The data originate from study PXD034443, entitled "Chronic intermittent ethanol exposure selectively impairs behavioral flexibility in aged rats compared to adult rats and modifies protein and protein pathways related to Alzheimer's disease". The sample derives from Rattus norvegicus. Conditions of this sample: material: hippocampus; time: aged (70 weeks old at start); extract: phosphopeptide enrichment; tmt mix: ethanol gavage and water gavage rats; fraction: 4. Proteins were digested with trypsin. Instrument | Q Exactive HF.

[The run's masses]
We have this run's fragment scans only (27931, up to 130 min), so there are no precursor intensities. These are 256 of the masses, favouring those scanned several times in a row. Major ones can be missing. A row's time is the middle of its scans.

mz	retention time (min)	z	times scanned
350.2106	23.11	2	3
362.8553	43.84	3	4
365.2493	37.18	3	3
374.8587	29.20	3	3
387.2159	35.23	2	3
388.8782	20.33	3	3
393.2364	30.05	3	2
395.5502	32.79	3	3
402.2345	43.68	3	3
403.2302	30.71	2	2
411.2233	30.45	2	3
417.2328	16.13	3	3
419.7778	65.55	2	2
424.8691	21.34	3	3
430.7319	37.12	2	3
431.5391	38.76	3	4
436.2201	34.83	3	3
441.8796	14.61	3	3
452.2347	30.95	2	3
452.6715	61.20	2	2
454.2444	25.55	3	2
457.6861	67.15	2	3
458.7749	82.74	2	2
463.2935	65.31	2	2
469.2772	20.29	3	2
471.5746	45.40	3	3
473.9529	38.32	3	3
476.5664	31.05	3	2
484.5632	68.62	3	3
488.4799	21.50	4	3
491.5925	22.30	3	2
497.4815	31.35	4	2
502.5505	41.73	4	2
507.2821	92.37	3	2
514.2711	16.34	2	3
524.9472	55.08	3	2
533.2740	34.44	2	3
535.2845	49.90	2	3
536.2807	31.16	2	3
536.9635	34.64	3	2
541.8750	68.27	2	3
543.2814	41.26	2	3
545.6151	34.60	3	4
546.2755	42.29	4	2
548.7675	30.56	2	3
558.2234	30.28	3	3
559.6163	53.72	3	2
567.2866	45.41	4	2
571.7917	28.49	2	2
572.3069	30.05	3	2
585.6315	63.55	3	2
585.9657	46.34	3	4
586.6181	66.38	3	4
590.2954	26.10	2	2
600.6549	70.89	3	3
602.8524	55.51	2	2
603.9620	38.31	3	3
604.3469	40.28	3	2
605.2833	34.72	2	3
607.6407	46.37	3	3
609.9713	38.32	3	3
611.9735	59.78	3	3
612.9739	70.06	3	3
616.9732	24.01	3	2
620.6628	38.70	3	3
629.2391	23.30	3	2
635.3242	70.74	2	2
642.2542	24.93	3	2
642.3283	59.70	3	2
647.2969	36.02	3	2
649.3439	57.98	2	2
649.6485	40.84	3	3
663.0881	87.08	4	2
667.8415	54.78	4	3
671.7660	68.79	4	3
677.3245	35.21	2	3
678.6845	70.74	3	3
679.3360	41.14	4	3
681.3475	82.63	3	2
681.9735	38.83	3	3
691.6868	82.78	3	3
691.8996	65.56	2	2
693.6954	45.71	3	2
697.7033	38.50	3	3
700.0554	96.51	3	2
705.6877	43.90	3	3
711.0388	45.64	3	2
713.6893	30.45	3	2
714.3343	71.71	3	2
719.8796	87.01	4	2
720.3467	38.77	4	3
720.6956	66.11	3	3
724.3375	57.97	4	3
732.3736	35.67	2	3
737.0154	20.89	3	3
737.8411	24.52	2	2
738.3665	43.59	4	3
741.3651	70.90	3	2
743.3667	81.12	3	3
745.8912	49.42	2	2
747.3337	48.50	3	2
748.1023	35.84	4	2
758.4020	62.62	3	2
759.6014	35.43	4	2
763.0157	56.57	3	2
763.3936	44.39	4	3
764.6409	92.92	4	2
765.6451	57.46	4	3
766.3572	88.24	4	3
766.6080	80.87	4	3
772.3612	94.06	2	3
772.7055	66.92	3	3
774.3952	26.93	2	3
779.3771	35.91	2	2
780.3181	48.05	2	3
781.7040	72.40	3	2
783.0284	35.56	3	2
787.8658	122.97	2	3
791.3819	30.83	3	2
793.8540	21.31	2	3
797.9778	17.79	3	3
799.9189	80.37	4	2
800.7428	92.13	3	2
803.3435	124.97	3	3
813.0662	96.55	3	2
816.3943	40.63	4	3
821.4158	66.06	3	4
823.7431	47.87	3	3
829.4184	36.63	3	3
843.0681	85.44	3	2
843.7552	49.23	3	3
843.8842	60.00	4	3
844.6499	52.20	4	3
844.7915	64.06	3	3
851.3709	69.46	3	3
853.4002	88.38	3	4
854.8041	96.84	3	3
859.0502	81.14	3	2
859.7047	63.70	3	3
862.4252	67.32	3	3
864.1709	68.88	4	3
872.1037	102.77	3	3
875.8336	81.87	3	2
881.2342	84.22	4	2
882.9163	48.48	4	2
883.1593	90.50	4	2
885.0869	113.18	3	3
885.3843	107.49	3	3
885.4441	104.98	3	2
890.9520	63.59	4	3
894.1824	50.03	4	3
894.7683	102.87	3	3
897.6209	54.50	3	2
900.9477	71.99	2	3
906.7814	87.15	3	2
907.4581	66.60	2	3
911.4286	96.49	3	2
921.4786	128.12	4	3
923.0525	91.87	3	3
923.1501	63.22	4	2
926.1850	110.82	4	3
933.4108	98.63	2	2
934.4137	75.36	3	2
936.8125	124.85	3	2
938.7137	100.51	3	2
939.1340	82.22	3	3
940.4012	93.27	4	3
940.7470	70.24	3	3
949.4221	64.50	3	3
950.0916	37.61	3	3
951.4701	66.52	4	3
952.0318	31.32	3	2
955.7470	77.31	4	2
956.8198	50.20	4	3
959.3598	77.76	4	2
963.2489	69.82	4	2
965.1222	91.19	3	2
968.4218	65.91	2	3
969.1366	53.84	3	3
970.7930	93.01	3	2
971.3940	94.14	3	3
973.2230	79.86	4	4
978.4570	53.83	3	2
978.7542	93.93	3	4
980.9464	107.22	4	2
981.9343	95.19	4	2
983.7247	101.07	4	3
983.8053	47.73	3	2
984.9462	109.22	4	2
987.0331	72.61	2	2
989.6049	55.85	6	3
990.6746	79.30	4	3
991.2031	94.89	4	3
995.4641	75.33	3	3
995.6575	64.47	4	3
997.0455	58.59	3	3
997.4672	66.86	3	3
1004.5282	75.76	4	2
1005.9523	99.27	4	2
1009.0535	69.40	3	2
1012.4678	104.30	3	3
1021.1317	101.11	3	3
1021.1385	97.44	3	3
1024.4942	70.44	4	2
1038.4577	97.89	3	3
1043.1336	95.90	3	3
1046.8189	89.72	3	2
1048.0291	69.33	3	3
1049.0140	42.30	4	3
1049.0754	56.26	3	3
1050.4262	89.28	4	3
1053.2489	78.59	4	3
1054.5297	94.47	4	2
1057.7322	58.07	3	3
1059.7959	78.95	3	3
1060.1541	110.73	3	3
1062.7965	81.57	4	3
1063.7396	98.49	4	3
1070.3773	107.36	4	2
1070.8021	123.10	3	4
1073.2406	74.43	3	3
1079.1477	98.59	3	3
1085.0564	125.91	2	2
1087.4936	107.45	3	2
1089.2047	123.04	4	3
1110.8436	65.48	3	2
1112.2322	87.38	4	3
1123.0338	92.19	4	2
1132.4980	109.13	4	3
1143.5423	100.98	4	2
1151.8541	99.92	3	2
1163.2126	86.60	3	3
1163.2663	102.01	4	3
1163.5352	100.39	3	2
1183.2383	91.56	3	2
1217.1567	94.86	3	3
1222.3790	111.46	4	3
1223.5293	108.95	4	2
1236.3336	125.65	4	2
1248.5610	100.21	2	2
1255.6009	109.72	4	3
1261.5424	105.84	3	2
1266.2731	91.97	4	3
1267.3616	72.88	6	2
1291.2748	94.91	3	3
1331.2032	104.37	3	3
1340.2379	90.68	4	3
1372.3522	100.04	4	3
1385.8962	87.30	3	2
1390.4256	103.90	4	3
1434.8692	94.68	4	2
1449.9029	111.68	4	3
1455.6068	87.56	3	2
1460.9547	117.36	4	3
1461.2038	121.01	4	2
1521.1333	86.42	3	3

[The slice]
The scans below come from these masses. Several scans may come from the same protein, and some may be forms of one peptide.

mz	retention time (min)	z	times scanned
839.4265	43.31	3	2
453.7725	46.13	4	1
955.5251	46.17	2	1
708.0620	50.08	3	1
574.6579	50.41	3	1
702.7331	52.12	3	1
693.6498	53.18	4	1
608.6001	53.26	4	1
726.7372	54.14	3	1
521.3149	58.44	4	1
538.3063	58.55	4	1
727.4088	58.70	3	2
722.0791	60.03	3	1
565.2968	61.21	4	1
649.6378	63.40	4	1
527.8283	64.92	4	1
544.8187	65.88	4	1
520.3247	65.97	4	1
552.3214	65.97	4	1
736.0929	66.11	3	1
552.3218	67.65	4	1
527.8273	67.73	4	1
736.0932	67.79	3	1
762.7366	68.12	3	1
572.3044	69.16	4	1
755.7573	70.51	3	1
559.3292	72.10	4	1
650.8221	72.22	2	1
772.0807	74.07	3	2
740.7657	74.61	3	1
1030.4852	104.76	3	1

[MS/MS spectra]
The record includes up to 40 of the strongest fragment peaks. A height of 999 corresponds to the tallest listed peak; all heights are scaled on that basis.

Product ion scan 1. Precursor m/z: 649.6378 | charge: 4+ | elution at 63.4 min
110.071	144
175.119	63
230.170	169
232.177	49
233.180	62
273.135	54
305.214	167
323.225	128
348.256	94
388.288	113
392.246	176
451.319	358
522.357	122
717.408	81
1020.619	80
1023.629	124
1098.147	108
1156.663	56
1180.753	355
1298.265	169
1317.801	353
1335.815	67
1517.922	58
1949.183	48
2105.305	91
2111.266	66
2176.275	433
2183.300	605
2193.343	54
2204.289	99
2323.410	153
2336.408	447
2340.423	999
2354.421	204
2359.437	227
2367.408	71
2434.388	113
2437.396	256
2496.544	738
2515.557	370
Top candidate: (tmtpro)-SPVEVK(tmtpro)S(ph)PEK(tmtpro)AK(tmtpro)
Estimated probability: 0.90
Peak identities: 305.214 cleaved tag, 392.246 b1, 451.319 y1, 522.357 y2, 717.408 b4, 1180.753 y5, 1298.265 prec 2+, 1317.801 b7-H3PO4, 2204.289 y11

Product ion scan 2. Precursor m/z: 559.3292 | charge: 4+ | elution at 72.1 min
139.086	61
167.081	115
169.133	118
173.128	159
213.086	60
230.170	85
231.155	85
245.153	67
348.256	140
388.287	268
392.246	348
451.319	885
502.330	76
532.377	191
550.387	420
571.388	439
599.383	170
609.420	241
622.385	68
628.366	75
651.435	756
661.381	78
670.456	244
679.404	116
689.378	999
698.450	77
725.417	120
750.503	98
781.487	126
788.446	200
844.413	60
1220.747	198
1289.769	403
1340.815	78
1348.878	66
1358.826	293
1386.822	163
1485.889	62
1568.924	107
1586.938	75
Top candidate: (tmtpro)-SPAEVK(tmtpro)S(ph)PVTVK(tmtpro)
Estimated probability: 0.99
Peak identities: 392.246 b1, 451.319 y1, 532.377 y2-H2O, 550.387 y2, 651.435 y3, 661.381 a4, 689.378 b4, 750.503 y4, 788.446 b5, 1220.747 b6, 1289.769 b7-H3PO4, 1348.878 y7-H3PO4, 1386.822 b8-H3PO4, 1485.889 b9-H3PO4, 1586.938 b10-H3PO4

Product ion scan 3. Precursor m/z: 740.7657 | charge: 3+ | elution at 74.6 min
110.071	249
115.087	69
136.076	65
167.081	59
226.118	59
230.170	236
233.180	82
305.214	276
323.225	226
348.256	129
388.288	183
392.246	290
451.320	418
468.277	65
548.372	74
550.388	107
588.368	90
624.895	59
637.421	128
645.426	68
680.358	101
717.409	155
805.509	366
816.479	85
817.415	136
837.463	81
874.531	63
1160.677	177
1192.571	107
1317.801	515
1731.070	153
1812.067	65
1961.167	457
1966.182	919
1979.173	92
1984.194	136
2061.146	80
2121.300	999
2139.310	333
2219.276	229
Top candidate: (tmtpro)-SPVEVK(tmtpro)S(ph)PASVK(tmtpro)
Estimated probability: 0.99
Peak identities: 305.214 cleaved tag, 392.246 b1, 451.320 y1, 550.388 y2, 588.368 b3, 624.895 b6 2+, 637.421 y3, 717.409 b4, 805.509 y5, 816.479 b5, 874.531 y6-H3PO4, 1317.801 b7-H3PO4, 1731.070 y11-H3PO4

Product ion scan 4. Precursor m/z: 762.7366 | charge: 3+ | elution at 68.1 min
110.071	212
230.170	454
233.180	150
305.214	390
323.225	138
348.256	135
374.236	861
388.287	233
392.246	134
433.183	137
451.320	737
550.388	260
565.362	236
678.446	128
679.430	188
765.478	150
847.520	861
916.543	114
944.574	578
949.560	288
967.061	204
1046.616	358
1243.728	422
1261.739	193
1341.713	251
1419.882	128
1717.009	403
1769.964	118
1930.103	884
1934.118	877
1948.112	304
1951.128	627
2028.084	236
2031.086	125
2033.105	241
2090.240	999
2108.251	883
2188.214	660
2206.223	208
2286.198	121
Top candidate: (tmtpro)-S(ph)PAEAK(tmtpro)S(ph)PAEVK(tmtpro)
Estimated probability: 0.99
Peak identities: 305.214 cleaved tag, 451.320 y1, 550.388 y2, 679.430 y3, 847.520 y5, 916.543 y6-H3PO4, 1341.713 b7-H3PO4, 1419.882 y8-H3PO4, 1717.009 y11-H3PO4, 2286.198 prec

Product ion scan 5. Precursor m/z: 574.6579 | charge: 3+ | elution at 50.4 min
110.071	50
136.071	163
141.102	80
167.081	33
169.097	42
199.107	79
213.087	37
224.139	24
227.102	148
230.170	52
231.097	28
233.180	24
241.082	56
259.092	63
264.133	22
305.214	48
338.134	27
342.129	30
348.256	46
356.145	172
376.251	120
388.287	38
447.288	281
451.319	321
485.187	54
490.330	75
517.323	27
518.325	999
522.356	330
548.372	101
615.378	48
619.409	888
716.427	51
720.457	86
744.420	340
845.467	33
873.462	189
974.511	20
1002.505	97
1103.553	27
Top candidate: (tmtpro)-AAAPEEETPAK(tmtpro)
Estimated probability: 0.99
Peak identities: 141.102 int(AP-CO), 169.097 int(AP), 199.107 int(TP), 213.087 int(ET-H2O), 227.102 int(PE), 231.097 int(ET), 241.082 int(EE-H2O), 259.092 int(EE), 305.214 cleaved tag, 338.134 int(PEE-H2O), 348.256 a1, 356.145 int(PEE), 376.251 b1, 447.288 b2, 451.319 y1, 485.187 int(PEEE), 490.330 a3, 518.325 b3, 522.356 y2, 615.378 b4, 619.409 y3, 716.427 a5, 720.457 y4, 744.420 b5, 845.467 a6, 873.462 b6, 974.511 a7, 1002.505 b7, 1103.553 b8

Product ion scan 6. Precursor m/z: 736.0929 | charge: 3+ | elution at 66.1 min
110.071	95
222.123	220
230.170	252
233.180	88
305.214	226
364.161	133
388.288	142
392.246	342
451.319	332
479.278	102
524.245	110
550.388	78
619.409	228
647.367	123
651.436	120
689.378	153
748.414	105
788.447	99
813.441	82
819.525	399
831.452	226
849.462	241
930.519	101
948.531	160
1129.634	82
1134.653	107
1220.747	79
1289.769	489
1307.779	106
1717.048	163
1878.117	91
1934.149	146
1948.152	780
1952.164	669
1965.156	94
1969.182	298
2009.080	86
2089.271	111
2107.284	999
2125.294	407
Top candidate: (tmtpro)-SPAEVK(tmtpro)S(ph)PATVK(tmtpro)
Estimated probability: 0.99
Peak identities: 305.214 cleaved tag, 392.246 b1, 451.319 y1, 550.388 y2, 651.436 y3, 689.378 b4, 788.447 b5, 819.525 y5, 1220.747 b6, 1289.769 b7-H3PO4, 1717.048 y11-H3PO4

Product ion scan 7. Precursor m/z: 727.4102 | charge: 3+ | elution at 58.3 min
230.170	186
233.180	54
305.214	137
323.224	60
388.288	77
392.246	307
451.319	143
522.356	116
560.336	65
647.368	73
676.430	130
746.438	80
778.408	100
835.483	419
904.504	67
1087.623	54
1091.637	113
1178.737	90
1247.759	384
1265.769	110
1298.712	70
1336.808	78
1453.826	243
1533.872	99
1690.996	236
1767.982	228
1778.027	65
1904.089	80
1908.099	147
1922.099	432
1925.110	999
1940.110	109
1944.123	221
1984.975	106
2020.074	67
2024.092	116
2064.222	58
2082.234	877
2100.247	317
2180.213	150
Top candidate: (tmtpro)-SPASVK(tmtpro)S(ph)PSEAK(tmtpro)
Estimated probability: 0.95
Peak identities: 305.214 cleaved tag, 392.246 b1, 451.319 y1, 522.356 y2, 560.336 b3, 647.368 b4, 746.438 b5, 835.483 y5, 904.504 y6-H3PO4, 1178.737 b6, 1247.759 b7-H3PO4, 1336.808 y7-H3PO4, 1690.996 y11-H3PO4, 2180.213 prec

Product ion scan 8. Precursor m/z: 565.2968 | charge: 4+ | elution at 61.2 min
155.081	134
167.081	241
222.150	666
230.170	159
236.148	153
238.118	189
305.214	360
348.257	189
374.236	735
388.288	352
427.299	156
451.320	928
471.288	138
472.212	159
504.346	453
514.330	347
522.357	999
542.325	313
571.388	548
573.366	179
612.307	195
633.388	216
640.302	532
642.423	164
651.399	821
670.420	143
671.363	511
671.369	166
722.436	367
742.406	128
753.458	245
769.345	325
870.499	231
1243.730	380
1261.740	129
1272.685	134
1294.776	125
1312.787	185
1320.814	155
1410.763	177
Top candidate: (tmtpro)-S(ph)PAEAK(tmtpro)S(ph)PAEAK(tmtpro)
Estimated probability: 0.99
Peak identities: 305.214 cleaved tag, 451.320 y1, 471.288 b2-H3PO4, 472.212 b1, 504.346 y2-H2O, 522.357 y2, 542.325 b3-H3PO4, 612.307 a3, 633.388 y3-H2O, 640.302 b3, 651.399 y3, 671.369 b4-H3PO4, 722.436 y4, 742.406 b5-H3PO4, 769.345 b4, 1272.685 b6, 1320.814 y7-H3PO4

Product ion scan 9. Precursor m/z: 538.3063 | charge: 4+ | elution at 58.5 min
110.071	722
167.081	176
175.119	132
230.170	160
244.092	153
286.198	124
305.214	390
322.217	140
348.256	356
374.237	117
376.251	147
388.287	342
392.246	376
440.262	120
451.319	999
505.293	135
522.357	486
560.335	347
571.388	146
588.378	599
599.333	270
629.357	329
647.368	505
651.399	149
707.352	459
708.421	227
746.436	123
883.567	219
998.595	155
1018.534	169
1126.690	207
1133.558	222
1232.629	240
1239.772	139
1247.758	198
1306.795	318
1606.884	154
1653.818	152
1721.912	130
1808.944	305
Top candidate: (tmtpro)-SPASVK(tmtpro)S(ph)PGEAK(tmtpro)
Estimated probability: 0.99
Peak identities: 305.214 cleaved tag, 392.246 b1, 451.319 y1, 522.357 y2, 560.335 b3, 629.357 b4-H2O, 647.368 b4, 651.399 y3, 708.421 y4, 746.436 b5, 1247.758 b7-H3PO4, 1306.795 y7-H3PO4

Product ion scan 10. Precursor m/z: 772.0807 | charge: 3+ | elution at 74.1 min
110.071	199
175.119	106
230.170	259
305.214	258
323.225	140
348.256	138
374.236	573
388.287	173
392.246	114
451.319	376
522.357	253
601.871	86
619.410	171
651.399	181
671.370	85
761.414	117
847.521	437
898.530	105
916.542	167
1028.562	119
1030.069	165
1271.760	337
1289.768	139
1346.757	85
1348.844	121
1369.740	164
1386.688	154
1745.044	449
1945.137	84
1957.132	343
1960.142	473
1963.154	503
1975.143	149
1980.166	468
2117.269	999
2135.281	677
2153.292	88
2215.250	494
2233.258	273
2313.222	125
Top candidate: (tmtpro)-S(ph)PAEVK(tmtpro)S(ph)PVEAK(tmtpro)
Estimated probability: 0.99
Peak identities: 305.214 cleaved tag, 451.319 y1, 522.357 y2, 601.871 b6-H3PO4 2+, 651.399 y3, 671.370 b4-H3PO4, 847.521 y5, 916.542 y6-H3PO4, 1348.844 y7-H3PO4, 1369.740 b7-H3PO4, 1745.044 y11-H3PO4

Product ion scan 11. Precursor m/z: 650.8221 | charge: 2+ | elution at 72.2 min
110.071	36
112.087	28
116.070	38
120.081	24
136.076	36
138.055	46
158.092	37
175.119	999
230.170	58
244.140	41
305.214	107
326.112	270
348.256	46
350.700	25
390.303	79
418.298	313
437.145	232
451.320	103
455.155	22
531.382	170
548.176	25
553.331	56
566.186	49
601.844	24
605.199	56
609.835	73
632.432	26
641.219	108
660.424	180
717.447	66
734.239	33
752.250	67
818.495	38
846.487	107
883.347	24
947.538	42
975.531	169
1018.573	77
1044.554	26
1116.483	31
Top candidate: (tmtpro)-LLEGEEC(triox)R
Estimated probability: 0.90
Peak identities: 112.087 imm R-NH3, 158.092 y1-NH3, 175.119 y1, 305.214 cleaved tag, 326.112 y2, 390.303 a1, 418.298 b1, 437.145 y3-H2O, 455.155 y3, 531.382 b2, 566.186 y4-H2O, 632.432 a3, 641.219 y5, 660.424 b3, 717.447 b4, 752.250 y6-H2O, 818.495 a5, 846.487 b5, 883.347 y7, 947.538 a6, 975.531 b6

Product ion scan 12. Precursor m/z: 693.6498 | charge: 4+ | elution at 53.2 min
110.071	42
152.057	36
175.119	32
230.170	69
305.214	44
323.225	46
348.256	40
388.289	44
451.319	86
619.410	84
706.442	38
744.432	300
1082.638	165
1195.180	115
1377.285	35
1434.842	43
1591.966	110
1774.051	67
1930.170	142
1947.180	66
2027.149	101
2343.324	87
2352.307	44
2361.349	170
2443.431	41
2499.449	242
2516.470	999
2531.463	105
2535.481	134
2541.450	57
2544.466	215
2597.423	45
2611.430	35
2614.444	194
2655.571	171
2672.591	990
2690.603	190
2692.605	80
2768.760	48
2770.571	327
Top candidate: (tmtpro)-RPADIRS(ph)PEQVK(tmtpro)SPAK(tmtpro)
Estimated probability: 0.90
Peak identities: 305.214 cleaved tag, 451.319 y1, 619.410 y3, 706.442 y4, 744.432 b4, 1082.638 b7-H3PO4, 1591.966 y9, 1930.170 y12-H3PO4

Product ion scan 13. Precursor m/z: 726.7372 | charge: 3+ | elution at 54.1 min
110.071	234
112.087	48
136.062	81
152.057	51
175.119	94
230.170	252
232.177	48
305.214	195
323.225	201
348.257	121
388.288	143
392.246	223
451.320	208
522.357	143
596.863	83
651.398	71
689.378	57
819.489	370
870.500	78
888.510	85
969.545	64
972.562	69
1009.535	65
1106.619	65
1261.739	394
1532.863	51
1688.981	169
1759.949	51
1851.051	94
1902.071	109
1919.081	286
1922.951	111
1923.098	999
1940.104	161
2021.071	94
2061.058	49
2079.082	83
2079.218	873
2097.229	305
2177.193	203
Compared with scan 8, the neutral mass is about 79.97 Da lighter. Shared peaks include that scan's y1, y2 and y3. Shifted by that mass: that scan's b1 to 392.246, b4 to 689.378.
Top candidate: (tmtpro)-SPAEAK(tmtpro)S(ph)PAEAK(tmtpro)
Estimated probability: 0.99
Peak identities: 305.214 cleaved tag, 392.246 b1, 451.320 y1, 522.357 y2, 596.863 b6 2+, 651.398 y3, 689.378 b4, 819.489 y5, 888.510 y6-H3PO4, 1261.739 b7-H3PO4, 1688.981 y11-H3PO4

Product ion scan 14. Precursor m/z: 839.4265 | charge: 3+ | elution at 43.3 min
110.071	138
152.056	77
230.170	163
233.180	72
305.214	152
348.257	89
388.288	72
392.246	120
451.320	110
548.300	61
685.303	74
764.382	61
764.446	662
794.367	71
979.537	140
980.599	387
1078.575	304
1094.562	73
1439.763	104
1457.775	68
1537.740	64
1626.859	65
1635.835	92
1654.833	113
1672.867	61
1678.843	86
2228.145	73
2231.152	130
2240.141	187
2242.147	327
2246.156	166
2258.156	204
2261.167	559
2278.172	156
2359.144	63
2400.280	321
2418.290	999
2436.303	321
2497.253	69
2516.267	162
Top candidate: (tmtpro)-SSS(ph)TDQK(tmtpro)DSQPSEK(tmtpro)
Estimated probability: 0.50
Alternative assignments: (tmtpro)-SS(ph)STDQK(tmtpro)DSQPSEK(tmtpro) (confidence 0.40); (tmtpro)-SSST(ph)DQK(tmtpro)DSQPSEK(tmtpro) (confidence 0.10)
Peak identities (best match): 305.214 cleaved tag, 392.246 b1, 451.320 y1, 548.300 b3-H3PO4, 764.446 y4, 979.537 y6, 1094.562 y7, 1439.763 b8-H3PO4, 1537.740 b8, 2516.267 prec

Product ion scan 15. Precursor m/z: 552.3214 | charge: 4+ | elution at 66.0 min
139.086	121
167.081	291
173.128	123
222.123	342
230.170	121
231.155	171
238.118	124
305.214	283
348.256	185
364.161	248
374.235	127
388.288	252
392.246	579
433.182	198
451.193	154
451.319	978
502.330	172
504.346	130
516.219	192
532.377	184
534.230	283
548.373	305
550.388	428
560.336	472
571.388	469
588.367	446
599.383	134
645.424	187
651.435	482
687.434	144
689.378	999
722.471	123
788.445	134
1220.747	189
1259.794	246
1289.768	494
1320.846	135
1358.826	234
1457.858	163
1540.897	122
Same neutral mass as scan 6, in a different charge state and at about the same time. Recurring here: that scan's b1, b4, b5, b6, y1, y2 and y3.
Top candidate: (tmtpro)-SPAEVK(tmtpro)S(ph)PATVK(tmtpro)
Estimated probability: 0.99
Peak identities: 305.214 cleaved tag, 392.246 b1, 451.319 y1, 532.377 y2-H2O, 550.388 y2, 560.336 b3, 651.435 y3, 689.378 b4, 722.471 y4, 788.445 b5, 1220.747 b6, 1289.768 b7-H3PO4, 1320.846 y7-H3PO4, 1457.858 b9-H3PO4

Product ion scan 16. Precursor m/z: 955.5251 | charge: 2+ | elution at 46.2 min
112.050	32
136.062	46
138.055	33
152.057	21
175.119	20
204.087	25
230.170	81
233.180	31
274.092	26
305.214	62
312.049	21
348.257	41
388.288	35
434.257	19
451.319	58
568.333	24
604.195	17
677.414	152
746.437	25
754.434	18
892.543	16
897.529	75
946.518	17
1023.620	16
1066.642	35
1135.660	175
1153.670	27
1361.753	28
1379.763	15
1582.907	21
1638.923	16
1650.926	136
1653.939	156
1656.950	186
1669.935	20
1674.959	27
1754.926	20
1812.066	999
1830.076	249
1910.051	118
Top candidate: (tmtpro)-EEAK(tmtpro)S(ph)PEK(tmtpro)
Estimated probability: 0.99
Peak identities: 305.214 cleaved tag, 434.257 b1, 451.319 y1, 568.333 b5-H3PO4 2+, 677.414 y3, 746.437 y4-H3PO4, 946.518 prec-H2O 2+, 1066.642 b4, 1135.660 b5-H3PO4, 1361.753 b7-H3PO4, 1910.051 prec

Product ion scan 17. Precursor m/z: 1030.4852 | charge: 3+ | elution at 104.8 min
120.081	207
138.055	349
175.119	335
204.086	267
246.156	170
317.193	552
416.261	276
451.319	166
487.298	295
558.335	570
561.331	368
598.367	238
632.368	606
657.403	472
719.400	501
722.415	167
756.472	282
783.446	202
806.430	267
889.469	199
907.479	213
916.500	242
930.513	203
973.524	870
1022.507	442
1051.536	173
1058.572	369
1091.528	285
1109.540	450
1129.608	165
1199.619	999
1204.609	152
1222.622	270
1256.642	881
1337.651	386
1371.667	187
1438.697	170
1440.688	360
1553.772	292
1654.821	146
Top candidate: (tmtpro)-GAGAASSTDSLDTLS(ph)N(deam)GPEGC(cam)VVAAVAAR
Estimated probability: 0.90
Peak identities: 175.119 y1, 246.156 y2, 317.193 y3, 416.261 y4, 487.298 y5, 558.335 y6, 561.331 b4, 632.368 b5, 657.403 y7, 719.400 b6, 756.472 y8, 806.430 b7, 889.469 b8-H2O, 907.479 b8, 916.500 y9, 973.524 y10, 1022.507 b9, 1091.528 b10-H2O, 1109.540 b10, 1199.619 y12, 1204.609 b11-H2O, 1222.622 b11, 1256.642 y13, 1337.651 b12, 1371.667 y14, 1438.697 b13, 1440.688 y15-H3PO4, 1553.772 y16-H3PO4, 1654.821 y17-H3PO4

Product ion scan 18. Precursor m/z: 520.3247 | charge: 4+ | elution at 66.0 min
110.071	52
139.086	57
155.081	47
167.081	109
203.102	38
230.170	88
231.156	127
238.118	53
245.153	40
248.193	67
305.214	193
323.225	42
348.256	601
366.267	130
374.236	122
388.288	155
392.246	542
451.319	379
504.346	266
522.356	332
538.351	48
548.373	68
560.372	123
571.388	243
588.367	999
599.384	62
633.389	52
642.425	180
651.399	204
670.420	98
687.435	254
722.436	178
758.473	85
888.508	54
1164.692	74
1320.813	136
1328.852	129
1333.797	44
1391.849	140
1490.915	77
Top candidate: (tmtpro)-SPVVAK(tmtpro)S(-h2o)PAEAK(tmtpro)
Estimated probability: 0.90
Peak identities: 139.086 int(S(-h2o)P-CO), 167.081 int(S(-h2o)P), 238.118 int(S(-h2o)PA), 305.214 cleaved tag, 392.246 b1, 451.319 y1, 504.346 y2-H2O, 522.356 y2, 560.372 a3, 588.367 b3, 599.384 int(K(tmtpro)S(-h2o)P), 633.389 y3-H2O, 651.399 y3, 670.420 b8-NH3 2+, 687.435 b4, 722.436 y4, 758.473 b5, 888.508 y6, 1320.813 y7, 1391.849 y8, 1490.915 y9

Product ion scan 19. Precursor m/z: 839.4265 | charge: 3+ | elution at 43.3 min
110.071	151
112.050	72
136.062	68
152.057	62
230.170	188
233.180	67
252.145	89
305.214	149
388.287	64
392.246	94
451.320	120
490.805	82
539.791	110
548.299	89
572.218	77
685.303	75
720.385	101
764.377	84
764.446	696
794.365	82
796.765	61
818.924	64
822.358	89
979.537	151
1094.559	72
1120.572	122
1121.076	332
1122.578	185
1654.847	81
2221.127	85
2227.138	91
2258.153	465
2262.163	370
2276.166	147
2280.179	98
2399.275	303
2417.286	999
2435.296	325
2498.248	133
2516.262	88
Top candidate: (tmtpro)-SSS(ph)TDQK(tmtpro)DSQPSEK(tmtpro)
Estimated probability: 0.50
Alternative assignments: (tmtpro)-SS(ph)STDQK(tmtpro)DSQPSEK(tmtpro) (confidence 0.40); (tmtpro)-SSST(ph)DQK(tmtpro)DSQPSEK(tmtpro) (confidence 0.10)
Peak identities (best match): 305.214 cleaved tag, 392.246 b1, 451.320 y1, 548.299 b3-H3PO4, 720.385 b8-H3PO4 2+, 764.377 b5-H3PO4, 764.446 y4, 979.537 y6, 1094.559 y7, 1654.847 b10-H3PO4, 2516.262 prec

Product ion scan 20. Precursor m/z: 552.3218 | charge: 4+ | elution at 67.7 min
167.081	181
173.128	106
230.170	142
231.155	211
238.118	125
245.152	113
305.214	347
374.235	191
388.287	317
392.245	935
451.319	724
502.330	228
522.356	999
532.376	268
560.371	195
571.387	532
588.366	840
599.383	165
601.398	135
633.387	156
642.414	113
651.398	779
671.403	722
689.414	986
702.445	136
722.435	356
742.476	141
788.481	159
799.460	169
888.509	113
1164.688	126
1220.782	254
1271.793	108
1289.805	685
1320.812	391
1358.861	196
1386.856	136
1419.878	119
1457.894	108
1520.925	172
Top candidate: (tmtpro)-SPVTVK(tmtpro)S(ph)PAEAK(tmtpro)
Estimated probability: 0.99
Peak identities: 305.214 cleaved tag, 392.245 b1, 451.319 y1, 522.356 y2, 532.376 int(VK(tmtpro)), 560.371 a3, 588.366 b3, 633.387 y3-H2O, 651.398 y3, 671.403 b4-H2O, 689.414 b4, 722.435 y4, 788.481 b5, 888.509 y6-H3PO4, 1220.782 b6, 1289.805 b7-H3PO4, 1320.812 y7-H3PO4, 1386.856 b8-H3PO4, 1419.878 y8-H3PO4, 1457.894 b9-H3PO4, 1520.925 y9-H3PO4

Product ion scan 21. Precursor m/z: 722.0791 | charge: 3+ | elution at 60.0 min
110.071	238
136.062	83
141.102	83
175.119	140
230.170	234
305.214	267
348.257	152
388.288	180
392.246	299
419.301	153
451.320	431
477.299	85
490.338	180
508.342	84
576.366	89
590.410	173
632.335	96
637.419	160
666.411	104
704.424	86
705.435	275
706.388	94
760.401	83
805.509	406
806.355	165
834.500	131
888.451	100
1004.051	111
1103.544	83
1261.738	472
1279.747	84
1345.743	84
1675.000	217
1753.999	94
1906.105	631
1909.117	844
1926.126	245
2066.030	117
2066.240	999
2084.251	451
Top candidate: (tmtpro)-SPAEAK(tmtpro)S(ph)PASVK(tmtpro)
Estimated probability: 0.90
Peak identities: 305.214 cleaved tag, 392.246 b1, 451.320 y1, 637.419 y3, 704.424 int(AEAK(tmtpro)), 805.509 y5, 1261.738 b7-H3PO4, 1675.000 y11-H3PO4

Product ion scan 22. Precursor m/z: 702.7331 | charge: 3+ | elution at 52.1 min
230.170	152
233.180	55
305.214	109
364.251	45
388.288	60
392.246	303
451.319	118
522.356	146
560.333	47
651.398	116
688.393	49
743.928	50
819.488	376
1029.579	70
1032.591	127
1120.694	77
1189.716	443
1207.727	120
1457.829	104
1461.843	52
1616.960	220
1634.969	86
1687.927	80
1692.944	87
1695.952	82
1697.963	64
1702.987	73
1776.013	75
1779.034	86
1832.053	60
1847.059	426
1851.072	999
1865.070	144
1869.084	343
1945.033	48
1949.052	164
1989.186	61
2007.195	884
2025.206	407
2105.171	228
Top candidate: (tmtpro)-SPAGAK(tmtpro)S(ph)PAEAK(tmtpro)
Estimated probability: 0.99
Peak identities: 305.214 cleaved tag, 364.251 a1, 392.246 b1, 451.319 y1, 522.356 y2, 560.333 b3, 651.398 y3, 688.393 b5, 743.928 b10-H3PO4 2+, 819.488 y5, 1120.694 b6, 1189.716 b7-H3PO4, 1616.960 y11-H3PO4

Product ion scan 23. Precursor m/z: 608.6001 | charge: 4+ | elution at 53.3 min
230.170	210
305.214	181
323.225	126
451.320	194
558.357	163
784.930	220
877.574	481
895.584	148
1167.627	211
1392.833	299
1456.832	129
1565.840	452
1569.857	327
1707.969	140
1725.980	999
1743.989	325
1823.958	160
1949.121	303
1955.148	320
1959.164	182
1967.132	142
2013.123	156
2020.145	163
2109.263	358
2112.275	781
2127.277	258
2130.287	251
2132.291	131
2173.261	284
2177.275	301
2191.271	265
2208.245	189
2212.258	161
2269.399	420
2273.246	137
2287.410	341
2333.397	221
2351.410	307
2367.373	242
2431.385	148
Top candidate: (tmtpro)-AK(tmtpro)S(ph)PM(ox)K(tmtpro)EEAK(tmtpro)
Estimated probability: 0.60
Peak identities: 305.214 cleaved tag, 451.320 y1, 877.574 b3-H3PO4, 1392.833 y7-CH4SO, 1456.832 y7, 2431.385 prec

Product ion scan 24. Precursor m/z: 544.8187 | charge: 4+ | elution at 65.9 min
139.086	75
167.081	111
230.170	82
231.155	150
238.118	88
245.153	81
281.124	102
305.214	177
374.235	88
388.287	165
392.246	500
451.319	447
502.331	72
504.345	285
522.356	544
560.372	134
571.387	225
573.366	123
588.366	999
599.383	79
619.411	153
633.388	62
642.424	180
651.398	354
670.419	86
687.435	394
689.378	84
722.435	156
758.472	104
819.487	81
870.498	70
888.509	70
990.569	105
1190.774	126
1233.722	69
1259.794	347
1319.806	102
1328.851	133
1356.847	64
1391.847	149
Relative to scan 18, the neutral mass is about 97.98 Da heavier. Shared peaks include that scan's b1, b3, b4, b5, y1, y2, y3 and y4.
Top candidate: (tmtpro)-SPVVAK(tmtpro)S(ph)PAEAK(tmtpro)
Estimated probability: 0.99
Peak identities: 305.214 cleaved tag, 392.246 b1, 451.319 y1, 504.345 y2-H2O, 522.356 y2, 560.372 a3, 588.366 b3, 633.388 y3-H2O, 651.398 y3, 687.435 b4, 722.435 y4, 758.472 b5, 819.487 y5, 888.509 y6-H3PO4, 1190.774 b6, 1259.794 b7-H3PO4, 1356.847 b8-H3PO4, 1391.847 y8-H3PO4

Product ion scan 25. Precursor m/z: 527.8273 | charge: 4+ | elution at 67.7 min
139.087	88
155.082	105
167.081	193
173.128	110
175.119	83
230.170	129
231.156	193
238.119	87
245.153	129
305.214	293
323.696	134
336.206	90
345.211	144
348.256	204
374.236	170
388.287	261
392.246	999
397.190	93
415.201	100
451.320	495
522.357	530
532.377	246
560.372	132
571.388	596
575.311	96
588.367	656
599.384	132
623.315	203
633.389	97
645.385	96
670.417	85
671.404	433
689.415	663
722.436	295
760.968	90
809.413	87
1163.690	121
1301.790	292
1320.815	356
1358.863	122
Compared with scan 20, the neutral mass is about 97.98 Da lighter. The peaks in common include scan 20's b1, b3, b4, y1, y2 and y4.
Top candidate: (tmtpro)-SPVTVK(tmtpro)S(-h2o)PAEAK(tmtpro)
Estimated probability: 0.80
Peak identities: 139.087 int(S(-h2o)P-CO), 167.081 int(S(-h2o)P), 238.119 int(S(-h2o)PA), 305.214 cleaved tag, 392.246 b1, 451.320 y1, 522.357 y2, 532.377 int(VK(tmtpro)), 560.372 a3, 588.367 b3, 599.384 int(K(tmtpro)S(-h2o)P), 633.389 y3-H2O, 670.417 int(K(tmtpro)S(-h2o)PA), 671.404 b4-H2O, 689.415 b4, 722.436 y4, 760.968 y9 2+, 1320.815 y7

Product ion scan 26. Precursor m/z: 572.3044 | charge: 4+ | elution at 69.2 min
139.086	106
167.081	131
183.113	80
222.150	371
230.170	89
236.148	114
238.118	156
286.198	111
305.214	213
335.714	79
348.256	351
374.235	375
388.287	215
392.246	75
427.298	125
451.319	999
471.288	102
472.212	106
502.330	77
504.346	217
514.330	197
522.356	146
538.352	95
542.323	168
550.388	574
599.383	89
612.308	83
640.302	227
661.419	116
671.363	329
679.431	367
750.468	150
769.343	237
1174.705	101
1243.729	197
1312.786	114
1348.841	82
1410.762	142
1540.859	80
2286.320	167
Same neutral mass as scan 4, at another charge. Recurring here: that scan's y1, y2 and y3.
Top candidate: (tmtpro)-S(ph)PAEAK(tmtpro)S(ph)PAEVK(tmtpro)
Estimated probability: 0.99
Peak identities: 305.214 cleaved tag, 451.319 y1, 471.288 b2-H3PO4, 472.212 b1, 504.346 int(AK(tmtpro)), 542.323 b3-H3PO4, 550.388 y2, 612.308 a3, 640.302 b3, 661.419 y3-H2O, 671.363 b4-H3PO4, 679.431 y3, 750.468 y4, 769.343 b4, 1174.705 b6-H3PO4, 1348.841 y7-H3PO4

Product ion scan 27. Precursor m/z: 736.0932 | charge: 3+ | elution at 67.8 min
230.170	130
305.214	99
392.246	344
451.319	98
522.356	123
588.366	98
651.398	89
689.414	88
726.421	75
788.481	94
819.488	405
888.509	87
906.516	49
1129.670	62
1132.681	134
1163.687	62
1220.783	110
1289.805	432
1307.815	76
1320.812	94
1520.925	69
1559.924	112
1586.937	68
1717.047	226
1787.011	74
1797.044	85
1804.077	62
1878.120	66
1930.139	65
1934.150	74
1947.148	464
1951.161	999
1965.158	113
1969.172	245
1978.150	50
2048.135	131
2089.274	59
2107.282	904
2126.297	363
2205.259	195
The same neutral mass as scan 20, in a different charge state and at about the same time. Shared peaks include scan 20's b1, b3, b4, b5, b6, y1, y2 and y3.
Top candidate: (tmtpro)-SPVTVK(tmtpro)S(ph)PAEAK(tmtpro)
Estimated probability: 0.99
Peak identities: 305.214 cleaved tag, 392.246 b1, 451.319 y1, 522.356 y2, 588.366 b3, 651.398 y3, 689.414 b4, 788.481 b5, 819.488 y5, 888.509 y6-H3PO4, 1220.783 b6, 1289.805 b7-H3PO4, 1320.812 y7-H3PO4, 1520.925 y9-H3PO4, 1586.937 b10-H3PO4, 1717.047 y11-H3PO4

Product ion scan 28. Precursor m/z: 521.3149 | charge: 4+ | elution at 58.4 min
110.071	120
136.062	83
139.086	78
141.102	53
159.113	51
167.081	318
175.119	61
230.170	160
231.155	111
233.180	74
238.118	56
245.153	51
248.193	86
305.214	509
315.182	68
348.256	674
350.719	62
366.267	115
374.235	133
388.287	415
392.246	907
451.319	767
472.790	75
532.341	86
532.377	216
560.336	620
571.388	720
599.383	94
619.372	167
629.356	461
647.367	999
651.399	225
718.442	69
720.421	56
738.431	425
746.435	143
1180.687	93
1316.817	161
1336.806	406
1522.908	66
Relative to scan 7, the neutral mass is about 97.98 Da lighter. Recurring here: scan 7's b1, b3, b4, b5 and y1.
Top candidate: (tmtpro)-SPASVK(tmtpro)S(-h2o)PSEAK(tmtpro)
Estimated probability: 0.80
Alternative assignments: (tmtpro)-SPASVK(tmtpro)SPS(-h2o)EAK(tmtpro) (confidence 0.05)
Peak identities (best match): 139.086 int(S(-h2o)P-CO), 167.081 int(S(-h2o)P), 305.214 cleaved tag, 392.246 b1, 451.319 y1, 532.341 a3, 532.377 int(VK(tmtpro)), 560.336 b3, 599.383 int(K(tmtpro)S(-h2o)P), 619.372 a4, 629.356 b4-H2O, 647.367 b4, 651.399 y3, 718.442 y8 2+, 720.421 y4-H2O, 738.431 y4, 746.435 b5, 1336.806 y7, 1522.908 y9

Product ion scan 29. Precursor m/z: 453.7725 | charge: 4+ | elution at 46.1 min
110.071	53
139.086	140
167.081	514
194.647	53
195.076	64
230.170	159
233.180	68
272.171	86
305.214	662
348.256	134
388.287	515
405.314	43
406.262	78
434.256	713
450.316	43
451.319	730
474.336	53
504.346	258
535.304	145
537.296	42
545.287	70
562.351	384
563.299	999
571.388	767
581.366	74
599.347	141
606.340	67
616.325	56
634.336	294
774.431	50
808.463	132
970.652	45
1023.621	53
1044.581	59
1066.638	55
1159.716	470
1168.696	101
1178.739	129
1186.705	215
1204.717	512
Against scan 16, this peptide measures about 97.97 Da lighter. The peaks in common include scan 16's b1, b4 and y1.
Top candidate: (tmtpro)-EEAK(tmtpro)SPE(-h2o)K(tmtpro)
Estimated probability: 0.50
Alternative assignments: (tmtpro)-EEAK(tmtpro)S(-h2o)PEK(tmtpro) (confidence 0.35)
Peak identities (best match): 305.214 cleaved tag, 406.262 a1, 434.256 b1, 451.319 y1, 504.346 int(AK(tmtpro)), 535.304 a2, 545.287 b2-H2O, 562.351 y2, 563.299 b2, 606.340 a3, 616.325 b3-H2O, 634.336 b3, 1066.638 b4, 1178.739 y5

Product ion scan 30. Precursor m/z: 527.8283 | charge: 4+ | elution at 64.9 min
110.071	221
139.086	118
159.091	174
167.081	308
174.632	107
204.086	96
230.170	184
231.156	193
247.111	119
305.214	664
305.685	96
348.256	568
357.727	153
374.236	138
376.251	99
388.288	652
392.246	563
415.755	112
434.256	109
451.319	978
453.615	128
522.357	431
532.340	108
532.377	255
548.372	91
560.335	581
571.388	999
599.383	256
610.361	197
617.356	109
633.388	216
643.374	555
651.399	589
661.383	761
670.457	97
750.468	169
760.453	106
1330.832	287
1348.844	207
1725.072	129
Top candidate: no reliable match

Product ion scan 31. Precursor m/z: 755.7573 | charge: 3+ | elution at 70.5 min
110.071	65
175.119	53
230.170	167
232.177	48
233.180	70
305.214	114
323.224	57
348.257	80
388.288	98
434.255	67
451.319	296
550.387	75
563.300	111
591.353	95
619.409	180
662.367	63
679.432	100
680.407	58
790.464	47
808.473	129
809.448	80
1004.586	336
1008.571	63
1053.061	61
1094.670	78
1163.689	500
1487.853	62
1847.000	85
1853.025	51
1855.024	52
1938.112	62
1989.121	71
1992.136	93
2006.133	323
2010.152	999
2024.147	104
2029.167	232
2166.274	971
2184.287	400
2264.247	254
Top candidate: (tmtpro)-EEVK(tmtpro)S(ph)PVEEVK(tmtpro)
Estimated probability: 0.99
Peak identities: 305.214 cleaved tag, 434.255 b1, 451.319 y1, 550.387 y2, 563.300 b2, 662.367 b3, 679.432 y3, 680.407 b7-H3PO4 2+, 790.464 y4-H2O, 808.473 y4, 809.448 b9-H3PO4 2+, 1004.586 y6, 1094.670 b4, 1163.689 b5-H3PO4

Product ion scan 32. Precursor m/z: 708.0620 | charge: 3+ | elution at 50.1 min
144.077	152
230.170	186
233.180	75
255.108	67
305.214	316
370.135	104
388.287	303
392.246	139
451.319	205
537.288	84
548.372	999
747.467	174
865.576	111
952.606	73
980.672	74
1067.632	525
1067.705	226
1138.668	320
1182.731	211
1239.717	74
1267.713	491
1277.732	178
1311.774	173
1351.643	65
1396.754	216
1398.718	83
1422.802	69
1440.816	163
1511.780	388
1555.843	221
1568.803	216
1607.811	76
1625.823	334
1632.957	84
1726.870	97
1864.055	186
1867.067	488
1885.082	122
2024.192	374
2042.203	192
Top candidate: (tmtpro)-SPSEAK(tmtpro)S(ph)PAGAK(tmtpro)
Estimated probability: 0.55
Alternative assignments: (tmtpro)-SPS(ph)EAK(tmtpro)SPAGAK(tmtpro) (confidence 0.35)
Peak identities (best match): 305.214 cleaved tag, 392.246 b1, 451.319 y1, 747.467 y5, 1277.732 b7-H3PO4, 1632.957 y11-H3PO4

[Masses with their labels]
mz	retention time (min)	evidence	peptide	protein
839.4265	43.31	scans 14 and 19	(tmtpro)-SSS(ph)TDQK(tmtpro)DSQPSEK(tmtpro) (site uncertain)	Nefh
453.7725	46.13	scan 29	(tmtpro)-EEAK(tmtpro)SPE(-h2o)K(tmtpro) (site uncertain)	Nefh
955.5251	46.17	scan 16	(tmtpro)-EEAK(tmtpro)S(ph)PEK(tmtpro)	Nefh
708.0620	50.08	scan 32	(tmtpro)-SPSEAK(tmtpro)S(ph)PAGAK(tmtpro) (site uncertain)	Nefh
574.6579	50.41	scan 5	(tmtpro)-AAAPEEETPAK(tmtpro)	Nefh
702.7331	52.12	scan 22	(tmtpro)-SPAGAK(tmtpro)S(ph)PAEAK(tmtpro)	Nefh
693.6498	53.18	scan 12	(tmtpro)-RPADIRS(ph)PEQVK(tmtpro)SPAK(tmtpro)	Nefh
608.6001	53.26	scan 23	(tmtpro)-AK(tmtpro)S(ph)PM(ox)K(tmtpro)EEAK(tmtpro) (uncertain)	Nefh, if the peptide is right
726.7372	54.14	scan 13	(tmtpro)-SPAEAK(tmtpro)S(ph)PAEAK(tmtpro)	Nefh
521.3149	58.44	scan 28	(tmtpro)-SPASVK(tmtpro)S(-h2o)PSEAK(tmtpro) (site uncertain)	Nefh
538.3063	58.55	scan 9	(tmtpro)-SPASVK(tmtpro)S(ph)PGEAK(tmtpro)	Nefh
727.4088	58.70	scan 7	(tmtpro)-SPASVK(tmtpro)S(ph)PSEAK(tmtpro)	Nefh
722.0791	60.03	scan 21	(tmtpro)-SPAEAK(tmtpro)S(ph)PASVK(tmtpro)	Nefh
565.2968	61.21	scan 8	(tmtpro)-S(ph)PAEAK(tmtpro)S(ph)PAEAK(tmtpro)	Nefh
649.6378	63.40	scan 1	(tmtpro)-SPVEVK(tmtpro)S(ph)PEK(tmtpro)AK(tmtpro)	Nefh
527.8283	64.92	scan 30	unlabelled	-
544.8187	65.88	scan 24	(tmtpro)-SPVVAK(tmtpro)S(ph)PAEAK(tmtpro)	Nefh
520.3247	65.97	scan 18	(tmtpro)-SPVVAK(tmtpro)S(-h2o)PAEAK(tmtpro)	Nefh
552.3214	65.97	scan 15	(tmtpro)-SPAEVK(tmtpro)S(ph)PATVK(tmtpro)	Nefh
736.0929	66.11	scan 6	(tmtpro)-SPAEVK(tmtpro)S(ph)PATVK(tmtpro)	Nefh
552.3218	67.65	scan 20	(tmtpro)-SPVTVK(tmtpro)S(ph)PAEAK(tmtpro)	Nefh
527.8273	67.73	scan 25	(tmtpro)-SPVTVK(tmtpro)S(-h2o)PAEAK(tmtpro) (uncertain)	Nefh, if the peptide is right
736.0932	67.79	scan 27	(tmtpro)-SPVTVK(tmtpro)S(ph)PAEAK(tmtpro)	Nefh
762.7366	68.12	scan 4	(tmtpro)-S(ph)PAEAK(tmtpro)S(ph)PAEVK(tmtpro)	Nefh
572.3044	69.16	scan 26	(tmtpro)-S(ph)PAEAK(tmtpro)S(ph)PAEVK(tmtpro)	Nefh
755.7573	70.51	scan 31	(tmtpro)-EEVK(tmtpro)S(ph)PVEEVK(tmtpro)	Nefh
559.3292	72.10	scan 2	(tmtpro)-SPAEVK(tmtpro)S(ph)PVTVK(tmtpro)	Nefh
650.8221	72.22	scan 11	(tmtpro)-LLEGEEC(triox)R	Nefh (or a close relative)
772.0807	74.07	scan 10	(tmtpro)-S(ph)PAEVK(tmtpro)S(ph)PVEAK(tmtpro)	Nefh
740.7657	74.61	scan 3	(tmtpro)-SPVEVK(tmtpro)S(ph)PASVK(tmtpro)	Nefh
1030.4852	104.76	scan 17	(tmtpro)-GAGAASSTDSLDTLS(ph)N(deam)GPEGC(cam)VVAAVAAR	a variant or close relative of Nefh

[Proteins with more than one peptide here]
- Scans 1, 2, 3, 4, 5, 6, 7, 8, 9, 10, 11, 12, 13, 14, 15, 16, 17, 18, 19, 20, 21, 22, 24, 26, 27, 28, 29, 31 and 32: 21 peptides of Neurofilament heavy polypeptide (Nefh, P16884) or of its close relatives. Scans 23 and 25 may belong here too.